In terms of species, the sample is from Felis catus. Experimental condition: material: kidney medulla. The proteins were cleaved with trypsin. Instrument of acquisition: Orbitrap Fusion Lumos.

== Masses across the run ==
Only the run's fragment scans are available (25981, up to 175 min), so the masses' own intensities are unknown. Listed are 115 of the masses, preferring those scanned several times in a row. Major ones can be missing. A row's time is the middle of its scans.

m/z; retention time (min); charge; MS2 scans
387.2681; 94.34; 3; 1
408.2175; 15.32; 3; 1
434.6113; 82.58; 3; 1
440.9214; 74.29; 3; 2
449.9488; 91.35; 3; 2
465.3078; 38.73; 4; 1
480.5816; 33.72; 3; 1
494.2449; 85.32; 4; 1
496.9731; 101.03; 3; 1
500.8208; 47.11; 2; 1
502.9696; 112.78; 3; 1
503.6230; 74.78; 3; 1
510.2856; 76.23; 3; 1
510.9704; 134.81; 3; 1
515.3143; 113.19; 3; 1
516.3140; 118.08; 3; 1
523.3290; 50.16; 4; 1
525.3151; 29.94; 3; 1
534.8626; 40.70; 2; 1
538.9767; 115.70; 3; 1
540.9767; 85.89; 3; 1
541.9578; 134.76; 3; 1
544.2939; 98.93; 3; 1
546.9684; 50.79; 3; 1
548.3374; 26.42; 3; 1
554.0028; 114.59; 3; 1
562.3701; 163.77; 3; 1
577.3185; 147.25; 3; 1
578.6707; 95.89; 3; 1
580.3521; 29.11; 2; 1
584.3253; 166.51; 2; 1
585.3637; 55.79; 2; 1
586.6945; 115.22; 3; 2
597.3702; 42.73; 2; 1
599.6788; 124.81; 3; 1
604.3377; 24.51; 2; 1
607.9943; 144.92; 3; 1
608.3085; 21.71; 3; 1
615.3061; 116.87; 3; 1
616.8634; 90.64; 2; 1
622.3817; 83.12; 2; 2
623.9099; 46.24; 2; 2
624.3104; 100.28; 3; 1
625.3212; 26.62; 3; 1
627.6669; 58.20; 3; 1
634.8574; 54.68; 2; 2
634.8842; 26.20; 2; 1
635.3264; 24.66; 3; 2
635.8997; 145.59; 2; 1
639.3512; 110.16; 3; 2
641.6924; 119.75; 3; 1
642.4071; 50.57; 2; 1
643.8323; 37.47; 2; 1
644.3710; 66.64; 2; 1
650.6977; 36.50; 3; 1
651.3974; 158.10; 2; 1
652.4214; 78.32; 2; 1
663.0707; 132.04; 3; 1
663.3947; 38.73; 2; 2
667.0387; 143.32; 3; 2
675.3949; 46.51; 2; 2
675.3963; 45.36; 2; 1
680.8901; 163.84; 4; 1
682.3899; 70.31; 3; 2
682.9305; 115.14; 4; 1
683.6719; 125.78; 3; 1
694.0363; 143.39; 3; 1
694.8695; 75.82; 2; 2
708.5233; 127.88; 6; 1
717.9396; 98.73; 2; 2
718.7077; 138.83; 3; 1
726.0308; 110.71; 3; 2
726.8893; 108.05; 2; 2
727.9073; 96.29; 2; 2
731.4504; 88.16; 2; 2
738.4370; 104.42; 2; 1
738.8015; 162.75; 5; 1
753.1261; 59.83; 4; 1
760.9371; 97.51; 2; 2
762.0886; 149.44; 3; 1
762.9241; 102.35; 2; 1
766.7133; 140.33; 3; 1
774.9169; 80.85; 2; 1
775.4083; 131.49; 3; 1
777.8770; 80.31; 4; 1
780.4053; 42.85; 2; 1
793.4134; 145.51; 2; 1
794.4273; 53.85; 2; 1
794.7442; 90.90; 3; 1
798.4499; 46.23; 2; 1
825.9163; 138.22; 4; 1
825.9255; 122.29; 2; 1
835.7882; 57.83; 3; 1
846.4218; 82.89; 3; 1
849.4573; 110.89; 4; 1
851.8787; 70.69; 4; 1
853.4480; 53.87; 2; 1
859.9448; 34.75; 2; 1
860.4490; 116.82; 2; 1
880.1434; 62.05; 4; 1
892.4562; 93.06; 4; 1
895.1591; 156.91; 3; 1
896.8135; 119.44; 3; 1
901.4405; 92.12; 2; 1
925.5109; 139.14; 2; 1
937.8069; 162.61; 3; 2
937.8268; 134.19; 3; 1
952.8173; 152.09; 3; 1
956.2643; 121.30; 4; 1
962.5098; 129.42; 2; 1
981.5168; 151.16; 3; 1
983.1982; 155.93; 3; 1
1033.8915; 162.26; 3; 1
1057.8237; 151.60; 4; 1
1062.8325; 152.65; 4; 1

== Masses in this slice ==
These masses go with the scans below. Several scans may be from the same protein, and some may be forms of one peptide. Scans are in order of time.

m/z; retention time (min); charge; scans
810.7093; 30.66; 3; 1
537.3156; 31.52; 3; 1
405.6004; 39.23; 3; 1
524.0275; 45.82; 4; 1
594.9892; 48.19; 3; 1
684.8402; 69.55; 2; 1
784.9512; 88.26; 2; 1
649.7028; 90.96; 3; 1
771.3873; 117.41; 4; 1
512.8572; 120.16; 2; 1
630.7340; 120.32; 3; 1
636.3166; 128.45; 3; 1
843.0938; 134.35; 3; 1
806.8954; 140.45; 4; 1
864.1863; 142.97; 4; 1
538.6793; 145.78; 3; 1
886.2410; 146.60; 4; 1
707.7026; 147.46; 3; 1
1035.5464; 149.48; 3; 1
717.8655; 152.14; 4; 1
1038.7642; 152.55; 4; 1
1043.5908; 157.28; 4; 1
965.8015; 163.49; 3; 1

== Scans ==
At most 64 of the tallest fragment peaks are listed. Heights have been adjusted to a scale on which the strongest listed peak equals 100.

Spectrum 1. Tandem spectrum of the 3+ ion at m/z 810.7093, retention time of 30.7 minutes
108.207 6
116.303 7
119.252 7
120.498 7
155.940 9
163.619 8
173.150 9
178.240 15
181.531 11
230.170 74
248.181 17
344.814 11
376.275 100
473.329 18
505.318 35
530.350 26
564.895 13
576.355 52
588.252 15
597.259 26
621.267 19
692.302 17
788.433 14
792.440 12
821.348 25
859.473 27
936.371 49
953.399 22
Proposed sequence: unassigned

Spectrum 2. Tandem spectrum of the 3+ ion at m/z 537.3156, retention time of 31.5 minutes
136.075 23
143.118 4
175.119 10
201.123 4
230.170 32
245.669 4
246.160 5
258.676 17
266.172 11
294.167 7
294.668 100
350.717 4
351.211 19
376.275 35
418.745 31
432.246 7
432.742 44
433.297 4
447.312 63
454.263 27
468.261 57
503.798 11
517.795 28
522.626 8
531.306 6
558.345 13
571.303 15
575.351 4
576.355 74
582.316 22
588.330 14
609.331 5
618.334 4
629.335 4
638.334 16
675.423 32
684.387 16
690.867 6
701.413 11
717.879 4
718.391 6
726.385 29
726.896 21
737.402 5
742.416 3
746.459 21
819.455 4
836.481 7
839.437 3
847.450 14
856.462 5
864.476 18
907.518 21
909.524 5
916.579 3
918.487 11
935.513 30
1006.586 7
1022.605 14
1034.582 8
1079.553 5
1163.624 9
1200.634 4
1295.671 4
Proposed sequence: [TMT6plex]-RSDLYAVEAK[TMT6plex]
Confidence in the match: confident, 99%
Other contenders: nothing close
Source protein: Omega-amidase NIT2 (NIT2, A0ABI7X8I0)
Ion assignments: 376.275 (y1) | 447.312 (y2) | 576.355 (y3) | 675.423 (y4) | 746.459 (y5) | 909.524 (y6) | 1022.605 (y7) | 588.330 (b3) | 294.668 (b3++) | 701.413 (b4) | 351.211 (b4++) | 864.476 (b5) | 432.742 (b5++) | 935.513 (b6) | 468.261 (b6++) | 1034.582 (b7) | 517.795 (b7++) | 1163.624 (b8) | 582.316 (b8++) | 558.345 (y3-H2O) | 571.303 (b3-NH3) | 684.387 (b4-NH3) | 847.450 (b5-NH3) | 918.487 (b6-NH3) | 836.481 (a5) | 907.518 (a6) | 1006.586 (a7) | 531.306 (prec-H2O+++) | 136.075 (Imm-Y) | 230.170 (intact tag)

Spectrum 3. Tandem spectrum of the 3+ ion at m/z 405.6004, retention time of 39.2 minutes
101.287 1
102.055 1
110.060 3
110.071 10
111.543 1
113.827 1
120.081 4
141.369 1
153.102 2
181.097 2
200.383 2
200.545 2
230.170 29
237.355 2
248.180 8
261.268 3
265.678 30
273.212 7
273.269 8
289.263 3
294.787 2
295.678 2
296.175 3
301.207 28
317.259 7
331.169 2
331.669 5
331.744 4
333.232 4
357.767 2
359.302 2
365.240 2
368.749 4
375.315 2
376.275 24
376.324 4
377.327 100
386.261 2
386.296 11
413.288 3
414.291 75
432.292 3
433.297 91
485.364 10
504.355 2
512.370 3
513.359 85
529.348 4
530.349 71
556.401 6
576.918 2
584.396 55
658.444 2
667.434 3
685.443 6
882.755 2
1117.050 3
Proposed sequence: [TMT6plex]-ALVATPGK[TMT6plex]
Confidence in the match: confident, 99%
Other contenders: nothing close
Source protein: Nucleolin (NCL, A0ABI7ZIZ4)
Ion assignments: 376.275 (y1) | 433.297 (y2) | 530.349 (y3) | 265.678 (y3++) | 301.207 (b1) | 414.291 (b2) | 513.359 (b3) | 584.396 (b4) | 685.443 (b5) | 667.434 (b5-H2O) | 273.212 (a1) | 386.296 (a2) | 485.364 (a3) | 556.401 (a4) | 230.170 (intact tag)

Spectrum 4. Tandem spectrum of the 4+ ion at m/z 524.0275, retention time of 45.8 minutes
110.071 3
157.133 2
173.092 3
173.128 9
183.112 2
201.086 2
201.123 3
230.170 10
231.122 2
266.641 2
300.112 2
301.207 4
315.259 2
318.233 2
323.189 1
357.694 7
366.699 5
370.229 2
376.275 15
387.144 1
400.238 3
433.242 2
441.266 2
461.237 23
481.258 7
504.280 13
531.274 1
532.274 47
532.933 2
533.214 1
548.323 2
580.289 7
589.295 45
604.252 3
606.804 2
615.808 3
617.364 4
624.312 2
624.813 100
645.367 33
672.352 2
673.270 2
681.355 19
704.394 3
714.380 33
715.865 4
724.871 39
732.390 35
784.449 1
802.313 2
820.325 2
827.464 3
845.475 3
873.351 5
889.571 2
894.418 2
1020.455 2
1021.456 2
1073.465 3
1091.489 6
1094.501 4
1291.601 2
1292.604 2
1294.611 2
Proposed sequence: [TMT6plex]-AC[Carbamidomethyl]ALSIAESC[Carbamidomethyl]RPGDK[TMT6plex]
Confidence in the match: confident, 99%
Other contenders: nothing close
Source protein: Succinate dehydrogenase [ubiquinone] flavoprotein subunit, mitochondrial (SDHA, A0ABI7VTC6)
Ion assignments: 376.275 (y1) | 548.323 (y3) | 323.189 (y4++) | 481.258 (y6++) | 589.295 (y8++) | 624.813 (y9++) | 681.355 (y10++) | 301.207 (b1) | 461.237 (b2) | 532.274 (b3) | 732.390 (b5) | 845.475 (b6) | 784.449 (y5-NH3) | 580.289 (y8-H2O++) | 615.808 (y9-H2O++) | 672.352 (y10-H2O++) | 714.380 (b5-H2O) | 827.464 (b6-H2O) | 433.242 (a2) | 504.280 (a3) | 704.394 (a5) | 173.092 (AE-CO internal) | 173.128 (LS-CO internal) | 183.112 (LS-H2O internal) | 201.086 (AE internal) | 201.123 (LS internal) | 533.214 (ESC[Carbamidomethyl]R internal) | 230.170 (intact tag)

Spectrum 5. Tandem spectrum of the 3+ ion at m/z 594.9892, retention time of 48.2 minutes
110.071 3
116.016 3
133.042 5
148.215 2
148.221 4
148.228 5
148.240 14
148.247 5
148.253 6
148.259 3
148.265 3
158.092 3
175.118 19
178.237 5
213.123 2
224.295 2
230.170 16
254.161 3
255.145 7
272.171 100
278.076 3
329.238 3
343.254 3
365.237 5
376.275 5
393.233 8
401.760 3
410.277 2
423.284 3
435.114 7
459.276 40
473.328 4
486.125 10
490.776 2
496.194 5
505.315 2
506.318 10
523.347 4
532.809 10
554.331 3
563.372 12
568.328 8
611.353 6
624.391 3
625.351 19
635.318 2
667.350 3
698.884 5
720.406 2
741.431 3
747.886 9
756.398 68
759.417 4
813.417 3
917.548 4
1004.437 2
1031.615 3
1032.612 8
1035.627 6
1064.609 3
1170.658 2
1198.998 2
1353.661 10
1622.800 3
Proposed sequence: [TMT6plex]-GK[TMT6plex]SADFANFDPR
Confidence in the match: confident, 99%
Other contenders: nothing close
Source protein: Carbonic anhydrase (CA2, A0ABI7XXV4)
Ion assignments: 175.118 (y1) | 272.171 (y2) | 401.760 (b4++) | 917.548 (b5) | 459.276 (b5++) | 1064.609 (b6) | 532.809 (b6++) | 568.328 (b7++) | 625.351 (b8++) | 698.884 (b9++) | 756.398 (b10++) | 158.092 (y1-NH3) | 254.161 (y2-H2O) | 255.145 (y2-NH3) | 747.886 (b10-NH3++) | 230.170 (intact tag)

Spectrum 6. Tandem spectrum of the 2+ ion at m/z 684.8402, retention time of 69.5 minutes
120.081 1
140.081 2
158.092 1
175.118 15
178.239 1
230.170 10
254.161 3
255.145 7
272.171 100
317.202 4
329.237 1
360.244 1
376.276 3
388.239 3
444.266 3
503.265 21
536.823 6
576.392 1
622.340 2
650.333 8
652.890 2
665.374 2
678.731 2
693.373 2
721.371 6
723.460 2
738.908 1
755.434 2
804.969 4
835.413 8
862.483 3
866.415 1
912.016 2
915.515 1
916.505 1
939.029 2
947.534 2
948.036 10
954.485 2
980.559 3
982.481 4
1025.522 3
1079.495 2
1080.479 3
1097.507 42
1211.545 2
Compared with scan 5, this peptide measures about 414.28 Da lighter. Recurring here: that scan's y1 and y2. Shifted by that mass: that scan's b5 to 503.265 (b3 here), b6 to 650.333 (b4 here).
Proposed sequence: [TMT6plex]-SADFANFDPR
Confidence in the match: confident, 99%
Other contenders: nothing close
Source protein: Carbonic anhydrase (CA2, A0ABI7XXV4)
Ion assignments: 175.118 (y1) | 272.171 (y2) | 866.415 (y7) | 317.202 (b1) | 388.239 (b2) | 503.265 (b3) | 650.333 (b4) | 721.371 (b5) | 835.413 (b6) | 982.481 (b7) | 1097.507 (b8) | 158.092 (y1-NH3) | 254.161 (y2-H2O) | 255.145 (y2-NH3) | 1079.495 (b8-H2O) | 1080.479 (b8-NH3) | 360.244 (a2) | 622.340 (a4) | 693.373 (a5) | 954.485 (a7) | 120.081 (Imm-F) | 230.170 (intact tag)

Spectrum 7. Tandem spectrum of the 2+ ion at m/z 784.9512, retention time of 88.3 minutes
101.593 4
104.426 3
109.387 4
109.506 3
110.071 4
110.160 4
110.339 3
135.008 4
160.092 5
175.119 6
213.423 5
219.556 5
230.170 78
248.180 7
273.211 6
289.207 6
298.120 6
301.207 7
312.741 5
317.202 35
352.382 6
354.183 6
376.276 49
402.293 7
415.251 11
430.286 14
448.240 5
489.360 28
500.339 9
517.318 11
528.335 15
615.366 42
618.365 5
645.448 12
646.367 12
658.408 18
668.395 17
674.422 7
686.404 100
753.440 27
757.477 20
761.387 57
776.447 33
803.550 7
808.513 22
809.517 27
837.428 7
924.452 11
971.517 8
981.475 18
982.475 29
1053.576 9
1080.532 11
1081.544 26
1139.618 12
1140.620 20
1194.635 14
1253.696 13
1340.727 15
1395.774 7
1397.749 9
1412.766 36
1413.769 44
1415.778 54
Proposed sequence: [TMT6plex]-SLSEDYGVLK[TMT6plex]
Confidence in the match: confident, 99%
Other contenders: nothing close
Source protein: Peroxiredoxin-2 (PRDX2, A0ABI8ARQ5)
Ion assignments: 376.276 (y1) | 489.360 (y2) | 645.448 (y4) | 808.513 (y5) | 1139.618 (y8) | 317.202 (b1) | 430.286 (b2) | 517.318 (b3) | 646.367 (b4) | 761.387 (b5) | 924.452 (b6) | 981.475 (b7) | 1080.532 (b8) | 289.207 (a1) | 402.293 (a2) | 618.365 (a4) | 230.170 (intact tag)

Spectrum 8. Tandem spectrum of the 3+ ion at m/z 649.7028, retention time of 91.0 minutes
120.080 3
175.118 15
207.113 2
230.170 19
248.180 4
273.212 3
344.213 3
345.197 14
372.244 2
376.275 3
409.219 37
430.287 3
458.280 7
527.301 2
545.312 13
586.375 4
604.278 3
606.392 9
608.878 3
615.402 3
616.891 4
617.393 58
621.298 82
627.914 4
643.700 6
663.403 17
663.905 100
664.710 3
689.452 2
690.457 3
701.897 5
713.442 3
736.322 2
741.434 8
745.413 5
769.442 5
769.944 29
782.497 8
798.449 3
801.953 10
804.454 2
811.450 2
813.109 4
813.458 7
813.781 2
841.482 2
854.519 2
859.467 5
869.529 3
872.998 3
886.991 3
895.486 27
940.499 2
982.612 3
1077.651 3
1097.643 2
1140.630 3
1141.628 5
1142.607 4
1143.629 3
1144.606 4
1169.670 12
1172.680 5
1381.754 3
Proposed sequence: not identified

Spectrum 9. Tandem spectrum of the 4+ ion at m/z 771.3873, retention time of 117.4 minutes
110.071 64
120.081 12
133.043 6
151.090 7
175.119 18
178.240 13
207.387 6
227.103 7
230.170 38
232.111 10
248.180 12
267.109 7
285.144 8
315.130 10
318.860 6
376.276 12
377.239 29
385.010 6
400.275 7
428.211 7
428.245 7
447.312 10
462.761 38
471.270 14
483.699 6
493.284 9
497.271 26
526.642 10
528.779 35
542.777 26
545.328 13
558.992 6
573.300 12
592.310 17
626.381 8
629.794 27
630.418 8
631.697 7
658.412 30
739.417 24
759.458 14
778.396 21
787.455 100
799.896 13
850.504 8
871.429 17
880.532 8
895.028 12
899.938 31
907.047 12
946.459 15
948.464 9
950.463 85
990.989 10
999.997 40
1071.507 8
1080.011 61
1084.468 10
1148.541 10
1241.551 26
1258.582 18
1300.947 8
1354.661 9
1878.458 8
Proposed sequence: [TMT6plex]-FPALEHC[Carbamidomethyl]VTGGEALLPEEQEEWRR
Confidence in the match: confident, 99%
Other contenders: nothing close
Source protein: medium-chain acyl-CoA ligase (ACSM1, A0ABI7Z394)
Ion assignments: 175.119 (y1) | 1258.582 (y9) | 629.794 (y9++) | 778.396 (y12++) | 871.429 (y14++) | 899.938 (y15++) | 950.463 (y16++) | 999.997 (y17++) | 1080.011 (y18++) | 1148.541 (y19++) | 377.239 (b1) | 545.328 (b3) | 658.412 (b4) | 787.455 (b5) | 462.761 (b6++) | 542.777 (b7++) | 592.310 (b8++) | 799.896 (b13++) | 1241.551 (y9-NH3) | 990.989 (y17-H2O++) | 1071.507 (y18-NH3++) | 630.418 (a4) | 759.458 (a5) | 227.103 (PE internal) | 267.109 (EH internal) | 315.130 (GGEA internal) | 110.071 (Imm-H) | 120.081 (Imm-F) | 133.043 (Imm-C(cam)) | 230.170 (intact tag)

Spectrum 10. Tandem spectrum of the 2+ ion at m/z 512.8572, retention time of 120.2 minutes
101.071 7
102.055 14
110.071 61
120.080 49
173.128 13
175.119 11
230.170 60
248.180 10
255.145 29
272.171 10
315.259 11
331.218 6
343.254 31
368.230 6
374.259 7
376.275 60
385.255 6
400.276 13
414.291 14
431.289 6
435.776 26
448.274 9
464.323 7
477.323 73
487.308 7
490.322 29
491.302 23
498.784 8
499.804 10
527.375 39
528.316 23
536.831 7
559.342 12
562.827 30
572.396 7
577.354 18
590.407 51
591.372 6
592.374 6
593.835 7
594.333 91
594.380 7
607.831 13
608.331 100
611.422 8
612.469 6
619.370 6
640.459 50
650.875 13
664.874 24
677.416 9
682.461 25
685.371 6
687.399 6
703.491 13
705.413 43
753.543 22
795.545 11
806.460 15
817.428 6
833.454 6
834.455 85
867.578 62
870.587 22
Proposed sequence: [TMT6plex]-LALILPR
Confidence in the match: likely, 80%
Other contenders: nothing close
Source protein: medium-chain acyl-CoA ligase (ACSM1, A0ABI7Z394), if the peptide is right
Ion assignments: 175.119 (y1) | 272.171 (y2) | 385.255 (y3) | 611.422 (y5) | 682.461 (y6) | 343.254 (b1) | 414.291 (b2) | 527.375 (b3) | 640.459 (b4) | 753.543 (b5) | 255.145 (y2-NH3) | 368.230 (y3-NH3) | 315.259 (a1) | 230.170 (intact tag)

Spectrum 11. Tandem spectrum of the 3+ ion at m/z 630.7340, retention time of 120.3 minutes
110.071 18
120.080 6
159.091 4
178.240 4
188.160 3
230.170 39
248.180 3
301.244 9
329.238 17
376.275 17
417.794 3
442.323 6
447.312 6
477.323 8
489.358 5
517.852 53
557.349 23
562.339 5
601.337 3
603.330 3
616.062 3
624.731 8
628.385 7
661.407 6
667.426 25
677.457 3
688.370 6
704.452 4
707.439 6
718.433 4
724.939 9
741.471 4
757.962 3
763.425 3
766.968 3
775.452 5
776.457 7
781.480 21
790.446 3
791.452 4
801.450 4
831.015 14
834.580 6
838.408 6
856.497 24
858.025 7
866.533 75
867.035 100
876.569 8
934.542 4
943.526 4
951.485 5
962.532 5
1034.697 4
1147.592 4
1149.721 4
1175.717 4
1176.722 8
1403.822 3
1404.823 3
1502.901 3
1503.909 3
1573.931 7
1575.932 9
Proposed sequence: [TMT6plex]-VLDALDSIK[TMT6plex]TK[TMT6plex]
Confidence in the match: confident, 99%
Other contenders: nothing close
Source protein: Carbonic anhydrase (CA2, A0ABI7XXV4)
Ion assignments: 376.275 (y1) | 477.323 (y2) | 834.580 (y3) | 417.794 (y3++) | 1034.697 (y5) | 517.852 (y5++) | 1149.721 (y6) | 667.426 (y8++) | 724.939 (y9++) | 781.480 (y10++) | 329.238 (b1) | 442.323 (b2) | 557.349 (b3) | 628.385 (b4) | 741.471 (b5) | 856.497 (b6) | 943.526 (b7) | 707.439 (b9++) | 757.962 (b10++) | 301.244 (a1) | 624.731 (prec-H2O+++) | 230.170 (intact tag)
Looks chimeric with: [TMT6plex]-FIIDGWHEVDAK[TMT6plex]/3 at m/z 630.02, with 447.312 (y2) | 562.339 (y3) | 661.407 (y4) | 718.433 (b4) | 775.452 (b5) | 790.446 (y5)

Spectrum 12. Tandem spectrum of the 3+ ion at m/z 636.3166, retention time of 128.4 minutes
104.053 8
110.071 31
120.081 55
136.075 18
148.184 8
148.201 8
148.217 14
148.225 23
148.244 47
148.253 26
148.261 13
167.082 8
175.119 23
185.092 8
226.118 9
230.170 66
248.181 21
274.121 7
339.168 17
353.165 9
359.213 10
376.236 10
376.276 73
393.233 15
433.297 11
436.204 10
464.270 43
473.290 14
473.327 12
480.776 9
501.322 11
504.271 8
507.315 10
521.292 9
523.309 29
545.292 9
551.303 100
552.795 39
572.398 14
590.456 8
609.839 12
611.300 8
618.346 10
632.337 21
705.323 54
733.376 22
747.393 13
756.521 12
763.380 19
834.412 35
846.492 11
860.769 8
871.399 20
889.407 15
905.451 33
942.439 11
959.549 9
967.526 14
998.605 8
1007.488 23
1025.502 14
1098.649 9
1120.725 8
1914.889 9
Proposed sequence: [TMT6plex]-EWC[Carbamidomethyl]PSLAAMQESLR
Confidence in the match: confident, 99%
Other contenders: nothing close
Source protein: Large ribosomal subunit protein mL64 (GADD45GIP1, A0ABI8AS52)
Ion assignments: 175.119 (y1) | 632.337 (y5) | 763.380 (y6) | 834.412 (y7) | 905.451 (y8) | 359.213 (b1) | 545.292 (b2) | 705.323 (b3) | 889.407 (b5) | 871.399 (b5-H2O) | 274.121 (AAM internal) | 104.053 (Imm-M) | 230.170 (intact tag)

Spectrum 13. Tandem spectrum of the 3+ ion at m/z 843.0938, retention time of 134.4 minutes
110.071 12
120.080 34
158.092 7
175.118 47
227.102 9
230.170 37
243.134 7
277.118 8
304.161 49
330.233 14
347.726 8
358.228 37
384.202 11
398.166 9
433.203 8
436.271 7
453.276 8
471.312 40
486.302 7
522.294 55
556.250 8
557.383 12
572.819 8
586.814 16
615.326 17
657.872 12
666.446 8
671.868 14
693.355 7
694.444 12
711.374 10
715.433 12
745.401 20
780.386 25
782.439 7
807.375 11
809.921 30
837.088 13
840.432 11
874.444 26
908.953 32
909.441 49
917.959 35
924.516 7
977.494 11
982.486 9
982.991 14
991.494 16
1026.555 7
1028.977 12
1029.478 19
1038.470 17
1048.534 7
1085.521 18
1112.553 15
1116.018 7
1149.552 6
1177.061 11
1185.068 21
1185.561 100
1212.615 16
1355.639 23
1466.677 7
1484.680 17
Proposed sequence: [TMT6plex]-QLPFRGDEGIFEESFIEER
Confidence in the match: confident, 99%
Other contenders: nothing close
Source protein: PX domain-containing protein (SNX12, A0ABI7WV40)
Ion assignments: 175.118 (y1) | 304.161 (y2) | 433.203 (y3) | 693.355 (y5) | 780.386 (y6) | 1038.470 (y8) | 1355.639 (y11) | 1484.680 (y12) | 1028.977 (y17++) | 1085.521 (y18++) | 358.228 (b1) | 471.312 (b2) | 715.433 (b4) | 436.271 (b5++) | 522.294 (b7++) | 586.814 (b8++) | 615.326 (b9++) | 671.868 (b10++) | 745.401 (b11++) | 809.921 (b12++) | 874.444 (b13++) | 917.959 (b14++) | 991.494 (b15++) | 1112.553 (b17++) | 158.092 (y1-NH3) | 1466.677 (y12-H2O) | 1026.555 (b7-NH3) | 1212.615 (b9-NH3) | 908.953 (b14-H2O++) | 982.486 (b15-H2O++) | 330.233 (a1) | 837.088 (prec-H2O+++) | 243.134 (IE internal) | 277.118 (FE internal) | 120.080 (Imm-F) | 230.170 (intact tag) | 982.991 (b15-H2O++ M+1) | 1029.478 (y17++ M+1)

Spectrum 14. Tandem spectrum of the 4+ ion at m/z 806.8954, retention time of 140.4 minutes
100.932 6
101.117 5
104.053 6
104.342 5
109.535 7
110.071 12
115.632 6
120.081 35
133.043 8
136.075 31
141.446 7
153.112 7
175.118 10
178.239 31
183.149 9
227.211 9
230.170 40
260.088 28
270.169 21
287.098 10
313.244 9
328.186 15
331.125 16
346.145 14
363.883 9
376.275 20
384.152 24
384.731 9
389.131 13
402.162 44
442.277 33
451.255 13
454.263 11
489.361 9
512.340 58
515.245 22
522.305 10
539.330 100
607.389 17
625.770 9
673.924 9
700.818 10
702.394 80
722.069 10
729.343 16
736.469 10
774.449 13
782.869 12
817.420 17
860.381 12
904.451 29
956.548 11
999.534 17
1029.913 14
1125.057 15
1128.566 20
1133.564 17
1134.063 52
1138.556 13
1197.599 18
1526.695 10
Proposed sequence: SGDAAIVDMVPGK[TMT6plex]PMC[Carbamidomethyl]VESFSDYPPLGR
Confidence in the match: confident, 99%
Other contenders: nothing close
Source protein: Elongation factor 1-alpha 1 (EEF1A1, Q66RN5)
Ion assignments: 175.118 (y1) | 442.277 (y4) | 539.330 (y5) | 270.169 (y5++) | 702.394 (y6) | 817.420 (y7) | 904.451 (y8) | 1138.556 (y10) | 1526.695 (y13) | 1133.564 (y18++) | 260.088 (b3) | 331.125 (b4) | 402.162 (b5) | 515.245 (b6) | 729.343 (b8) | 860.381 (b9) | 522.305 (y5-NH3) | 1125.057 (y18-NH3++) | 384.152 (b5-H2O) | 328.186 (IVD internal) | 346.145 (VDM internal) | 389.131 (PMC[Carbamidomethyl] internal) | 512.340 (PGK[TMT6plex] internal) | 104.053 (Imm-M) | 120.081 (Imm-F) | 133.043 (Imm-C(cam)) | 136.075 (Imm-Y) | 230.170 (intact tag)

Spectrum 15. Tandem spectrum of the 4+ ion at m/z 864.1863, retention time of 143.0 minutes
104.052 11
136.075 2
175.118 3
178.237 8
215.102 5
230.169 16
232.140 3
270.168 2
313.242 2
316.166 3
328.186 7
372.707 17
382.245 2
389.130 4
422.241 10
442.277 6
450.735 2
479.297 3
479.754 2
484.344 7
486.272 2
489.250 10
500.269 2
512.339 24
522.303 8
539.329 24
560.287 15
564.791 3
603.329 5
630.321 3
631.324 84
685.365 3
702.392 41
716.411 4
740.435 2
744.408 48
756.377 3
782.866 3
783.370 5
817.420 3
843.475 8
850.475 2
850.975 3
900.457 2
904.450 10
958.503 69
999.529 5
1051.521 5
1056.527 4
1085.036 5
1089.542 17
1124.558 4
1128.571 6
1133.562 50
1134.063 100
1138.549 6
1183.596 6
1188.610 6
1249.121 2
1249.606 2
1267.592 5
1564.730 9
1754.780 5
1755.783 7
Compared with scan 14, this peptide measures about 229.16 Da heavier. Shared peaks include that scan's y4, y5, y5++, y6, y7, y8, y10 and y18++. Moved by the same mass: that scan's b3 to 489.250, b4 to 560.287, b5 to 631.324, b6 to 744.408, b8 to 958.503.
Proposed sequence: [TMT6plex]-SGDAAIVDMVPGK[TMT6plex]PMC[Carbamidomethyl]VESFSDYPPLGR
Confidence in the match: confident, 99%
Other contenders: nothing close
Source protein: Elongation factor 1-alpha 1 (EEF1A1, Q66RN5)
Ion assignments: 175.118 (y1) | 232.140 (y2) | 442.277 (y4) | 539.329 (y5) | 270.168 (y5++) | 702.392 (y6) | 817.420 (y7) | 904.450 (y8) | 1051.521 (y9) | 1138.549 (y10) | 1267.592 (y11) | 1754.780 (y15) | 1056.527 (y16++) | 1085.036 (y17++) | 1133.562 (y18++) | 489.250 (b3) | 560.287 (b4) | 631.324 (b5) | 744.408 (b6) | 843.475 (b7) | 958.503 (b8) | 1089.542 (b9) | 1188.610 (b10) | 850.475 (b13++) | 522.303 (y5-NH3) | 685.365 (y6-NH3) | 1124.558 (y18-H2O++) | 603.329 (a5) | 716.411 (a6) | 215.102 (VD internal) | 328.186 (IVD internal) | 389.130 (PMC[Carbamidomethyl] internal) | 512.339 (PGK[TMT6plex] internal) | 740.435 (PGK[TMT6plex]PM internal) | 900.457 (PGK[TMT6plex]PMC[Carbamidomethyl] internal) | 104.052 (Imm-M) | 136.075 (Imm-Y) | 230.169 (intact tag) | 850.975 (b13++ M+1) | 1134.063 (y18++ M+1) | 1755.783 (y15 M+1)

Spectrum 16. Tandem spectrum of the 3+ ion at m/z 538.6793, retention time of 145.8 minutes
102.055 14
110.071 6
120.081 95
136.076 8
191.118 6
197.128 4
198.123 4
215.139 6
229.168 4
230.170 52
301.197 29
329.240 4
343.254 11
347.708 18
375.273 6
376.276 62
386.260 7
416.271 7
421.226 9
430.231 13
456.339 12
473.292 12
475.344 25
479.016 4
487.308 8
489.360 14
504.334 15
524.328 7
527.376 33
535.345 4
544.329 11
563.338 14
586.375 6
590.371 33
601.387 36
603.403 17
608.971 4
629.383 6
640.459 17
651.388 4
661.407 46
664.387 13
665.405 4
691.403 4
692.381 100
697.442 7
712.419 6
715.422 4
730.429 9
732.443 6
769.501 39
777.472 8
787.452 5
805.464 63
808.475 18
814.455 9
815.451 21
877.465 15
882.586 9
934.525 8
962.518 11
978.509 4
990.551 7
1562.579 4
Proposed sequence: [TMT6plex]-ILAIELENLK[TMT6plex]
Confidence in the match: confident, 99%
Other contenders: nothing close
Source protein: Shootin-1 (SHTN1, A0ABI7WWJ3)
Ion assignments: 376.276 (y1) | 489.360 (y2) | 603.403 (y3) | 732.443 (y4) | 544.329 (y7++) | 343.254 (b1) | 456.339 (b2) | 527.376 (b3) | 640.459 (b4) | 769.501 (b5) | 882.586 (b6) | 586.375 (y3-NH3) | 715.422 (y4-NH3) | 102.055 (Imm-E) | 230.170 (intact tag)

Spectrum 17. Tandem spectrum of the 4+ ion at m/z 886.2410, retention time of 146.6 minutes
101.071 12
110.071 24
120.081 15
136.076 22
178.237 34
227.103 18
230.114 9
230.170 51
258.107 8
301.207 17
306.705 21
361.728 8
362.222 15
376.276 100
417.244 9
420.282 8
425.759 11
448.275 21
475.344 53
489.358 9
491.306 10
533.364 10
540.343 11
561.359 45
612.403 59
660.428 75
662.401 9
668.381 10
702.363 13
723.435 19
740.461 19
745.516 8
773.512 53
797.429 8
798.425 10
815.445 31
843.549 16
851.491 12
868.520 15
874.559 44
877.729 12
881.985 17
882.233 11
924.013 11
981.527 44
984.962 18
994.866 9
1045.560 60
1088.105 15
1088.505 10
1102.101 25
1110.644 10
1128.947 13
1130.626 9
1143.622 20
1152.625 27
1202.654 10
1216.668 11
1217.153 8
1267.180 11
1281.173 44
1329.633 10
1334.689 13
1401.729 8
Proposed sequence: [TMT6plex]-AFIVLTPEFLSRDQDQLTQELQQHVK[TMT6plex]
Confidence in the match: confident, 99%
Other contenders: nothing close
Source protein: medium-chain acyl-CoA ligase (ACSM1, A0ABI7Z394)
Ion assignments: 376.276 (y1) | 475.344 (y2) | 612.403 (y3) | 306.705 (y3++) | 740.461 (y4) | 868.520 (y5) | 491.306 (y6++) | 1110.644 (y7) | 1334.689 (y20++) | 301.207 (b1) | 448.275 (b2) | 561.359 (b3) | 660.428 (b4) | 773.512 (b5) | 874.559 (b6) | 924.013 (b14++) | 981.527 (b15++) | 1045.560 (b16++) | 1102.101 (b17++) | 1152.625 (b18++) | 1281.173 (b20++) | 723.435 (y4-NH3) | 362.222 (y4-NH3++) | 851.491 (y5-NH3) | 1143.622 (b18-H2O++) | 420.282 (a2) | 533.364 (a3) | 745.516 (a5) | 881.985 (prec-NH3++++) | 227.103 (PE internal) | 230.114 (TQ internal) | 258.107 (QE internal) | 101.071 (Imm-Q) | 110.071 (Imm-H) | 120.081 (Imm-F) | 230.170 (intact tag) | 882.233 (prec-NH3++++ M+1)

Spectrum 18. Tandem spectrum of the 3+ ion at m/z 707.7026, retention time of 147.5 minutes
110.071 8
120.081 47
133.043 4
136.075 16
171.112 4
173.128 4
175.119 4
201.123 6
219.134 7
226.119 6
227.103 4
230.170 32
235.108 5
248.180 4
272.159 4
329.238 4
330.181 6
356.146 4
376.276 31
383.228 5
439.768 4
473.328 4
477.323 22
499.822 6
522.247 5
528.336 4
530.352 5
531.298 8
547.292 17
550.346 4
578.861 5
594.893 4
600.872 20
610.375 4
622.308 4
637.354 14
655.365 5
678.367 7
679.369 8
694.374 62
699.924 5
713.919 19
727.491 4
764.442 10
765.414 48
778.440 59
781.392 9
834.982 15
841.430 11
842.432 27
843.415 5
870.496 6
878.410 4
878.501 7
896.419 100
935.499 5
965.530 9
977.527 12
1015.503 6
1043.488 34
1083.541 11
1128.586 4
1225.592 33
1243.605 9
Proposed sequence: [TMT6plex]-TTDFSDFLSIAGC[Carbamidomethyl]TK[TMT6plex]
Confidence in the match: confident, 99%
Other contenders: nothing close
Source protein: CHORD domain-containing protein (CHORDC1, A0ABI7YNE0)
Ion assignments: 376.276 (y1) | 477.323 (y2) | 637.354 (y3) | 765.414 (y5) | 878.501 (y6) | 965.530 (y7) | 547.292 (b3) | 781.392 (b5) | 896.419 (b6) | 1043.488 (b7) | 1243.605 (b9) | 531.298 (y8-NH3++) | 878.410 (b6-H2O) | 1225.592 (b9-H2O) | 173.128 (LS-CO internal) | 201.123 (LS internal) | 235.108 (FS internal) | 272.159 (SIA internal) | 120.081 (Imm-F) | 133.043 (Imm-C(cam)) | 230.170 (intact tag)

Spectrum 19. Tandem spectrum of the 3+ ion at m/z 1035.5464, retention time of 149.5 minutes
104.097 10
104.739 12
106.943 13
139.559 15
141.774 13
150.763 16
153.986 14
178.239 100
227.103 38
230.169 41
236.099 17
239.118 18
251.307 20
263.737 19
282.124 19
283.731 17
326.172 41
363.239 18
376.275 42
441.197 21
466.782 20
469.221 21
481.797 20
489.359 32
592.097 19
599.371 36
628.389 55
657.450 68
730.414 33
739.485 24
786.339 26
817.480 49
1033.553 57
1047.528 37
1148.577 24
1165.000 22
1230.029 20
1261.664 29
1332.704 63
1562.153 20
Proposed sequence: [TMT6plex]-AQGIMTTDTLAPEVDSLVSEC[Carbamidomethyl]PALK[TMT6plex]
Confidence in the match: probable, 90%
Other contenders: nothing close
Source protein: medium-chain acyl-CoA ligase (ACSM1, A0ABI7Z394)
Ion assignments: 376.275 (y1) | 489.359 (y2) | 657.450 (y4) | 817.480 (y5) | 1033.553 (y7) | 599.371 (b4) | 730.414 (b5) | 1047.528 (b8) | 1148.577 (b9) | 1261.664 (b10) | 1332.704 (b11) | 326.172 (PEV internal) | 441.197 (PEVD internal) | 230.169 (intact tag)

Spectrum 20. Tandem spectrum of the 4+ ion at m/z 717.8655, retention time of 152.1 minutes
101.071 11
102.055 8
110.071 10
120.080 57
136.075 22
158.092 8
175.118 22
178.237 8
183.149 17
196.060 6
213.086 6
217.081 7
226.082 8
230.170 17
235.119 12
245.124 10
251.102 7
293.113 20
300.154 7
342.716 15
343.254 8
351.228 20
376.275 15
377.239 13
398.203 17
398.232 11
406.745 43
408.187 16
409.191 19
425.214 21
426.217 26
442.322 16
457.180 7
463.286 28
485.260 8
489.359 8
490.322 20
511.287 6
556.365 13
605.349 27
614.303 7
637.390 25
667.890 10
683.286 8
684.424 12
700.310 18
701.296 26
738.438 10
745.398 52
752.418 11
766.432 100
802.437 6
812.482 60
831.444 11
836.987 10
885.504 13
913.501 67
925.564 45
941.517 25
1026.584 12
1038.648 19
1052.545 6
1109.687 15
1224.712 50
Proposed sequence: [TMT6plex]-FIFEFIQNADTDQEPVPHLHEL
Confidence in the match: probable, 90%
Other contenders: nothing close
Source protein: Peptidase M20 dimerisation domain-containing protein (PM20D1, A0ABI7XTH0)
Ion assignments: 398.203 (y3) | 511.287 (y4) | 745.398 (y6) | 941.517 (y8) | 377.239 (b1) | 490.322 (b2) | 637.390 (b3) | 766.432 (b4) | 913.501 (b5) | 1026.584 (b6) | 1052.545 (y9-H2O) | 738.438 (a4) | 885.504 (a5) | 485.260 (PHLH internal) | 614.303 (PHLHE internal) | 101.071 (Imm-Q) | 102.055 (Imm-E) | 110.071 (Imm-H) | 120.080 (Imm-F) | 230.170 (intact tag)

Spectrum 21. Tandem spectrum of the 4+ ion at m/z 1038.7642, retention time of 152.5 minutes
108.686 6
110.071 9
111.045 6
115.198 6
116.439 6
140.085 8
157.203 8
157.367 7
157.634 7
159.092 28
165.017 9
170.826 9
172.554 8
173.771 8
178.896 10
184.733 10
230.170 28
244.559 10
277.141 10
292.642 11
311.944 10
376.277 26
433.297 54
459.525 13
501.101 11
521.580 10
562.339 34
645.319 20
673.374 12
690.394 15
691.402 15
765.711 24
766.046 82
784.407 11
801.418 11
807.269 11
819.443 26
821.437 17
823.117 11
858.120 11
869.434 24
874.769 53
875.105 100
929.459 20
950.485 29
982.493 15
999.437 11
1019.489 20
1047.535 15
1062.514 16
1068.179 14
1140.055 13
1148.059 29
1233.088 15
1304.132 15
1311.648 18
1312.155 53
Proposed sequence: [TMT6plex]-WNDNDRPK[TMT6plex]EFNFASDVLDYWTQMEQEGK[TMT6plex] with an M+2 precursor
Confidence in the match: probable, 90%
Other contenders: nothing close
Source protein: medium-chain acyl-CoA ligase (ACSM1, A0ABI7Z394)
Ion assignments: 376.277 (y1) | 433.297 (y2) | 562.339 (y3) | 690.394 (y4) | 819.443 (y5) | 950.485 (y6) | 645.319 (b3) | 1148.059 (b15++) | 765.711 (b15+++) | 1311.648 (b18++) | 874.769 (b18+++) | 673.374 (y4-NH3) | 801.418 (y5-H2O) | 929.459 (b11-NH3++) | 159.092 (Imm-W) | 230.170 (intact tag) | 691.402 (y4 M+1) | 766.046 (b15+++ M+1) | 875.105 (b18+++ M+1) | 1312.155 (b18++ M+1)

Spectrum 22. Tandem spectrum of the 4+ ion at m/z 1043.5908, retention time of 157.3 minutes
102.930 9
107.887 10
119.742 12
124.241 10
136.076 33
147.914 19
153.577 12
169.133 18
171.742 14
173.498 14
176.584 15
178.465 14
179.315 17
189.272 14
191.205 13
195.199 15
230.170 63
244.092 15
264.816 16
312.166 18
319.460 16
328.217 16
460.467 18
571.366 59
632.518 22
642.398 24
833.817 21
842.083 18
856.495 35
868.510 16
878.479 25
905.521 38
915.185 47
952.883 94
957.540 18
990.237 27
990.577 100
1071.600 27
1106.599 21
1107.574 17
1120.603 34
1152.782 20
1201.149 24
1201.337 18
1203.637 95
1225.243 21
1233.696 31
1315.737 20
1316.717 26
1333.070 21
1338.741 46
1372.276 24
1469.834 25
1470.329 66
Proposed sequence: [TMT6plex]-LLDAVDTYIPVPTRDLEK[TMT6plex]PFLLPVESVYSIPGR
Confidence in the match: probable, 90%
Other contenders: nothing close
Source protein: Elongation factor Tu (TUFM, A0ABI7Z494)
Ion assignments: 878.479 (y8) | 1106.599 (y10) | 1203.637 (y11) | 1316.717 (y12) | 1469.834 (y24++) | 571.366 (b3) | 642.398 (b4) | 856.495 (b6) | 957.540 (b7) | 1120.603 (b8) | 1233.696 (b9) | 990.237 (b22+++) | 1333.070 (b32+++) | 312.166 (y3-NH3) | 1071.600 (y17-H2O++) | 136.076 (Imm-Y) | 230.170 (intact tag) | 1470.329 (y24++ M+1)

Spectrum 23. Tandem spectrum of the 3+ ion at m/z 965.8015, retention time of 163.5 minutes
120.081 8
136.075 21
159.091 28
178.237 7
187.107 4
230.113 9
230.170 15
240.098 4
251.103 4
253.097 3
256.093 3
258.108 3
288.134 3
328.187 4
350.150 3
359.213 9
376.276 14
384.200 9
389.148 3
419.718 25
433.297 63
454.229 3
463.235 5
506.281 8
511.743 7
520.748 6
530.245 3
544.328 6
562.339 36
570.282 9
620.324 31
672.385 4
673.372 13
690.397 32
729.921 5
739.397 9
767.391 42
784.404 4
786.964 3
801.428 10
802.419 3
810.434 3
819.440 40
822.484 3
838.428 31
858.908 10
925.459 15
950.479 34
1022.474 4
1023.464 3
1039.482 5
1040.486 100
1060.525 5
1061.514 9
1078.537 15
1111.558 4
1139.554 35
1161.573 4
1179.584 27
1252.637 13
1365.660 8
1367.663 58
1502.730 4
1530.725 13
Proposed sequence: [TMT6plex]-EFNFASDVLDYWTQMEQEGK[TMT6plex]
Confidence in the match: confident, 99%
Other contenders: nothing close
Source protein: medium-chain acyl-CoA ligase (ACSM1, A0ABI7Z394)
Ion assignments: 376.276 (y1) | 433.297 (y2) | 562.339 (y3) | 690.397 (y4) | 819.440 (y5) | 950.479 (y6) | 1078.537 (y7) | 1179.584 (y8) | 1365.660 (y9) | 359.213 (b1) | 506.281 (b2) | 620.324 (b3) | 767.391 (b4) | 838.428 (b5) | 925.459 (b6) | 1040.486 (b7) | 1139.554 (b8) | 1252.637 (b9) | 1367.663 (b10) | 1530.725 (b11) | 544.328 (y3-H2O) | 672.385 (y4-H2O) | 673.372 (y4-NH3) | 801.428 (y5-H2O) | 802.419 (y5-NH3) | 1060.525 (y7-H2O) | 1061.514 (y7-NH3) | 1161.573 (y8-H2O) | 1022.474 (b7-H2O) | 1023.464 (b7-NH3) | 739.397 (a4) | 810.434 (a5) | 1111.558 (a8) | 1502.730 (a11) | 230.113 (TQ internal) | 240.098 (EQ-H2O internal) | 258.108 (EQ internal) | 288.134 (WT internal) | 328.187 (DVL internal) | 350.150 (YW internal) | 389.148 (QME internal) | 120.081 (Imm-F) | 136.075 (Imm-Y) | 159.091 (Imm-W) | 230.170 (intact tag)

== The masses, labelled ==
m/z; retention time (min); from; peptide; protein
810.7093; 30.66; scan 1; no label; -
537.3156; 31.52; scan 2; [TMT6plex]-RSDLYAVEAK[TMT6plex]; NIT2
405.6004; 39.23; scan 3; [TMT6plex]-ALVATPGK[TMT6plex]; NCL
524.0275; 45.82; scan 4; [TMT6plex]-AC[Carbamidomethyl]ALSIAESC[Carbamidomethyl]RPGDK[TMT6plex]; SDHA
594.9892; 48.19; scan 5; [TMT6plex]-GK[TMT6plex]SADFANFDPR; CA2
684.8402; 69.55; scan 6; [TMT6plex]-SADFANFDPR; CA2
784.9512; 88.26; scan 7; [TMT6plex]-SLSEDYGVLK[TMT6plex]; PRDX2
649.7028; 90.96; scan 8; no label; -
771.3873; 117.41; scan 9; [TMT6plex]-FPALEHC[Carbamidomethyl]VTGGEALLPEEQEEWRR; ACSM1
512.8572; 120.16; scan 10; [TMT6plex]-LALILPR (uncertain); ACSM1, if the peptide is right
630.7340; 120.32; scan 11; [TMT6plex]-VLDALDSIK[TMT6plex]TK[TMT6plex]; CA2
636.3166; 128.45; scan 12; [TMT6plex]-EWC[Carbamidomethyl]PSLAAMQESLR; GADD45GIP1
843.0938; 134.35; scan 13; [TMT6plex]-QLPFRGDEGIFEESFIEER; SNX12
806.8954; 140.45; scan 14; SGDAAIVDMVPGK[TMT6plex]PMC[Carbamidomethyl]VESFSDYPPLGR; EEF1A1
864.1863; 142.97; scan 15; [TMT6plex]-SGDAAIVDMVPGK[TMT6plex]PMC[Carbamidomethyl]VESFSDYPPLGR; EEF1A1
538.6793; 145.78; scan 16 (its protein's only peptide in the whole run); [TMT6plex]-ILAIELENLK[TMT6plex]; SHTN1 (rests on one peptide)
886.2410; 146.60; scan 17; [TMT6plex]-AFIVLTPEFLSRDQDQLTQELQQHVK[TMT6plex]; ACSM1
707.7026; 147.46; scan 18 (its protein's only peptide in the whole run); [TMT6plex]-TTDFSDFLSIAGC[Carbamidomethyl]TK[TMT6plex]; CHORDC1 (rests on one peptide)
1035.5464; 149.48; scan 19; [TMT6plex]-AQGIMTTDTLAPEVDSLVSEC[Carbamidomethyl]PALK[TMT6plex]; ACSM1
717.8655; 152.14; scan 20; [TMT6plex]-FIFEFIQNADTDQEPVPHLHEL; PM20D1
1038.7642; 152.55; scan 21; [TMT6plex]-WNDNDRPK[TMT6plex]EFNFASDVLDYWTQMEQEGK[TMT6plex] with an M+2 precursor; ACSM1
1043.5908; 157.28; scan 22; [TMT6plex]-LLDAVDTYIPVPTRDLEK[TMT6plex]PFLLPVESVYSIPGR; TUFM
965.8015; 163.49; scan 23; [TMT6plex]-EFNFASDVLDYWTQMEQEGK[TMT6plex]; ACSM1

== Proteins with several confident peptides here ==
- Scans 5, 6 and 11: 3 peptides of Carbonic anhydrase (CA2, A0ABI7XXV4). These scans cover residues 159-181 of its 260 residues.
- Scans 9, 17, 19, 21 and 23: 5 peptides of medium-chain acyl-CoA ligase (ACSM1, A0ABI7Z394). These scans cover residues 40-67, 159-183, 334-357 and 513-538 of its 577 residues. Scan 10 may belong here too.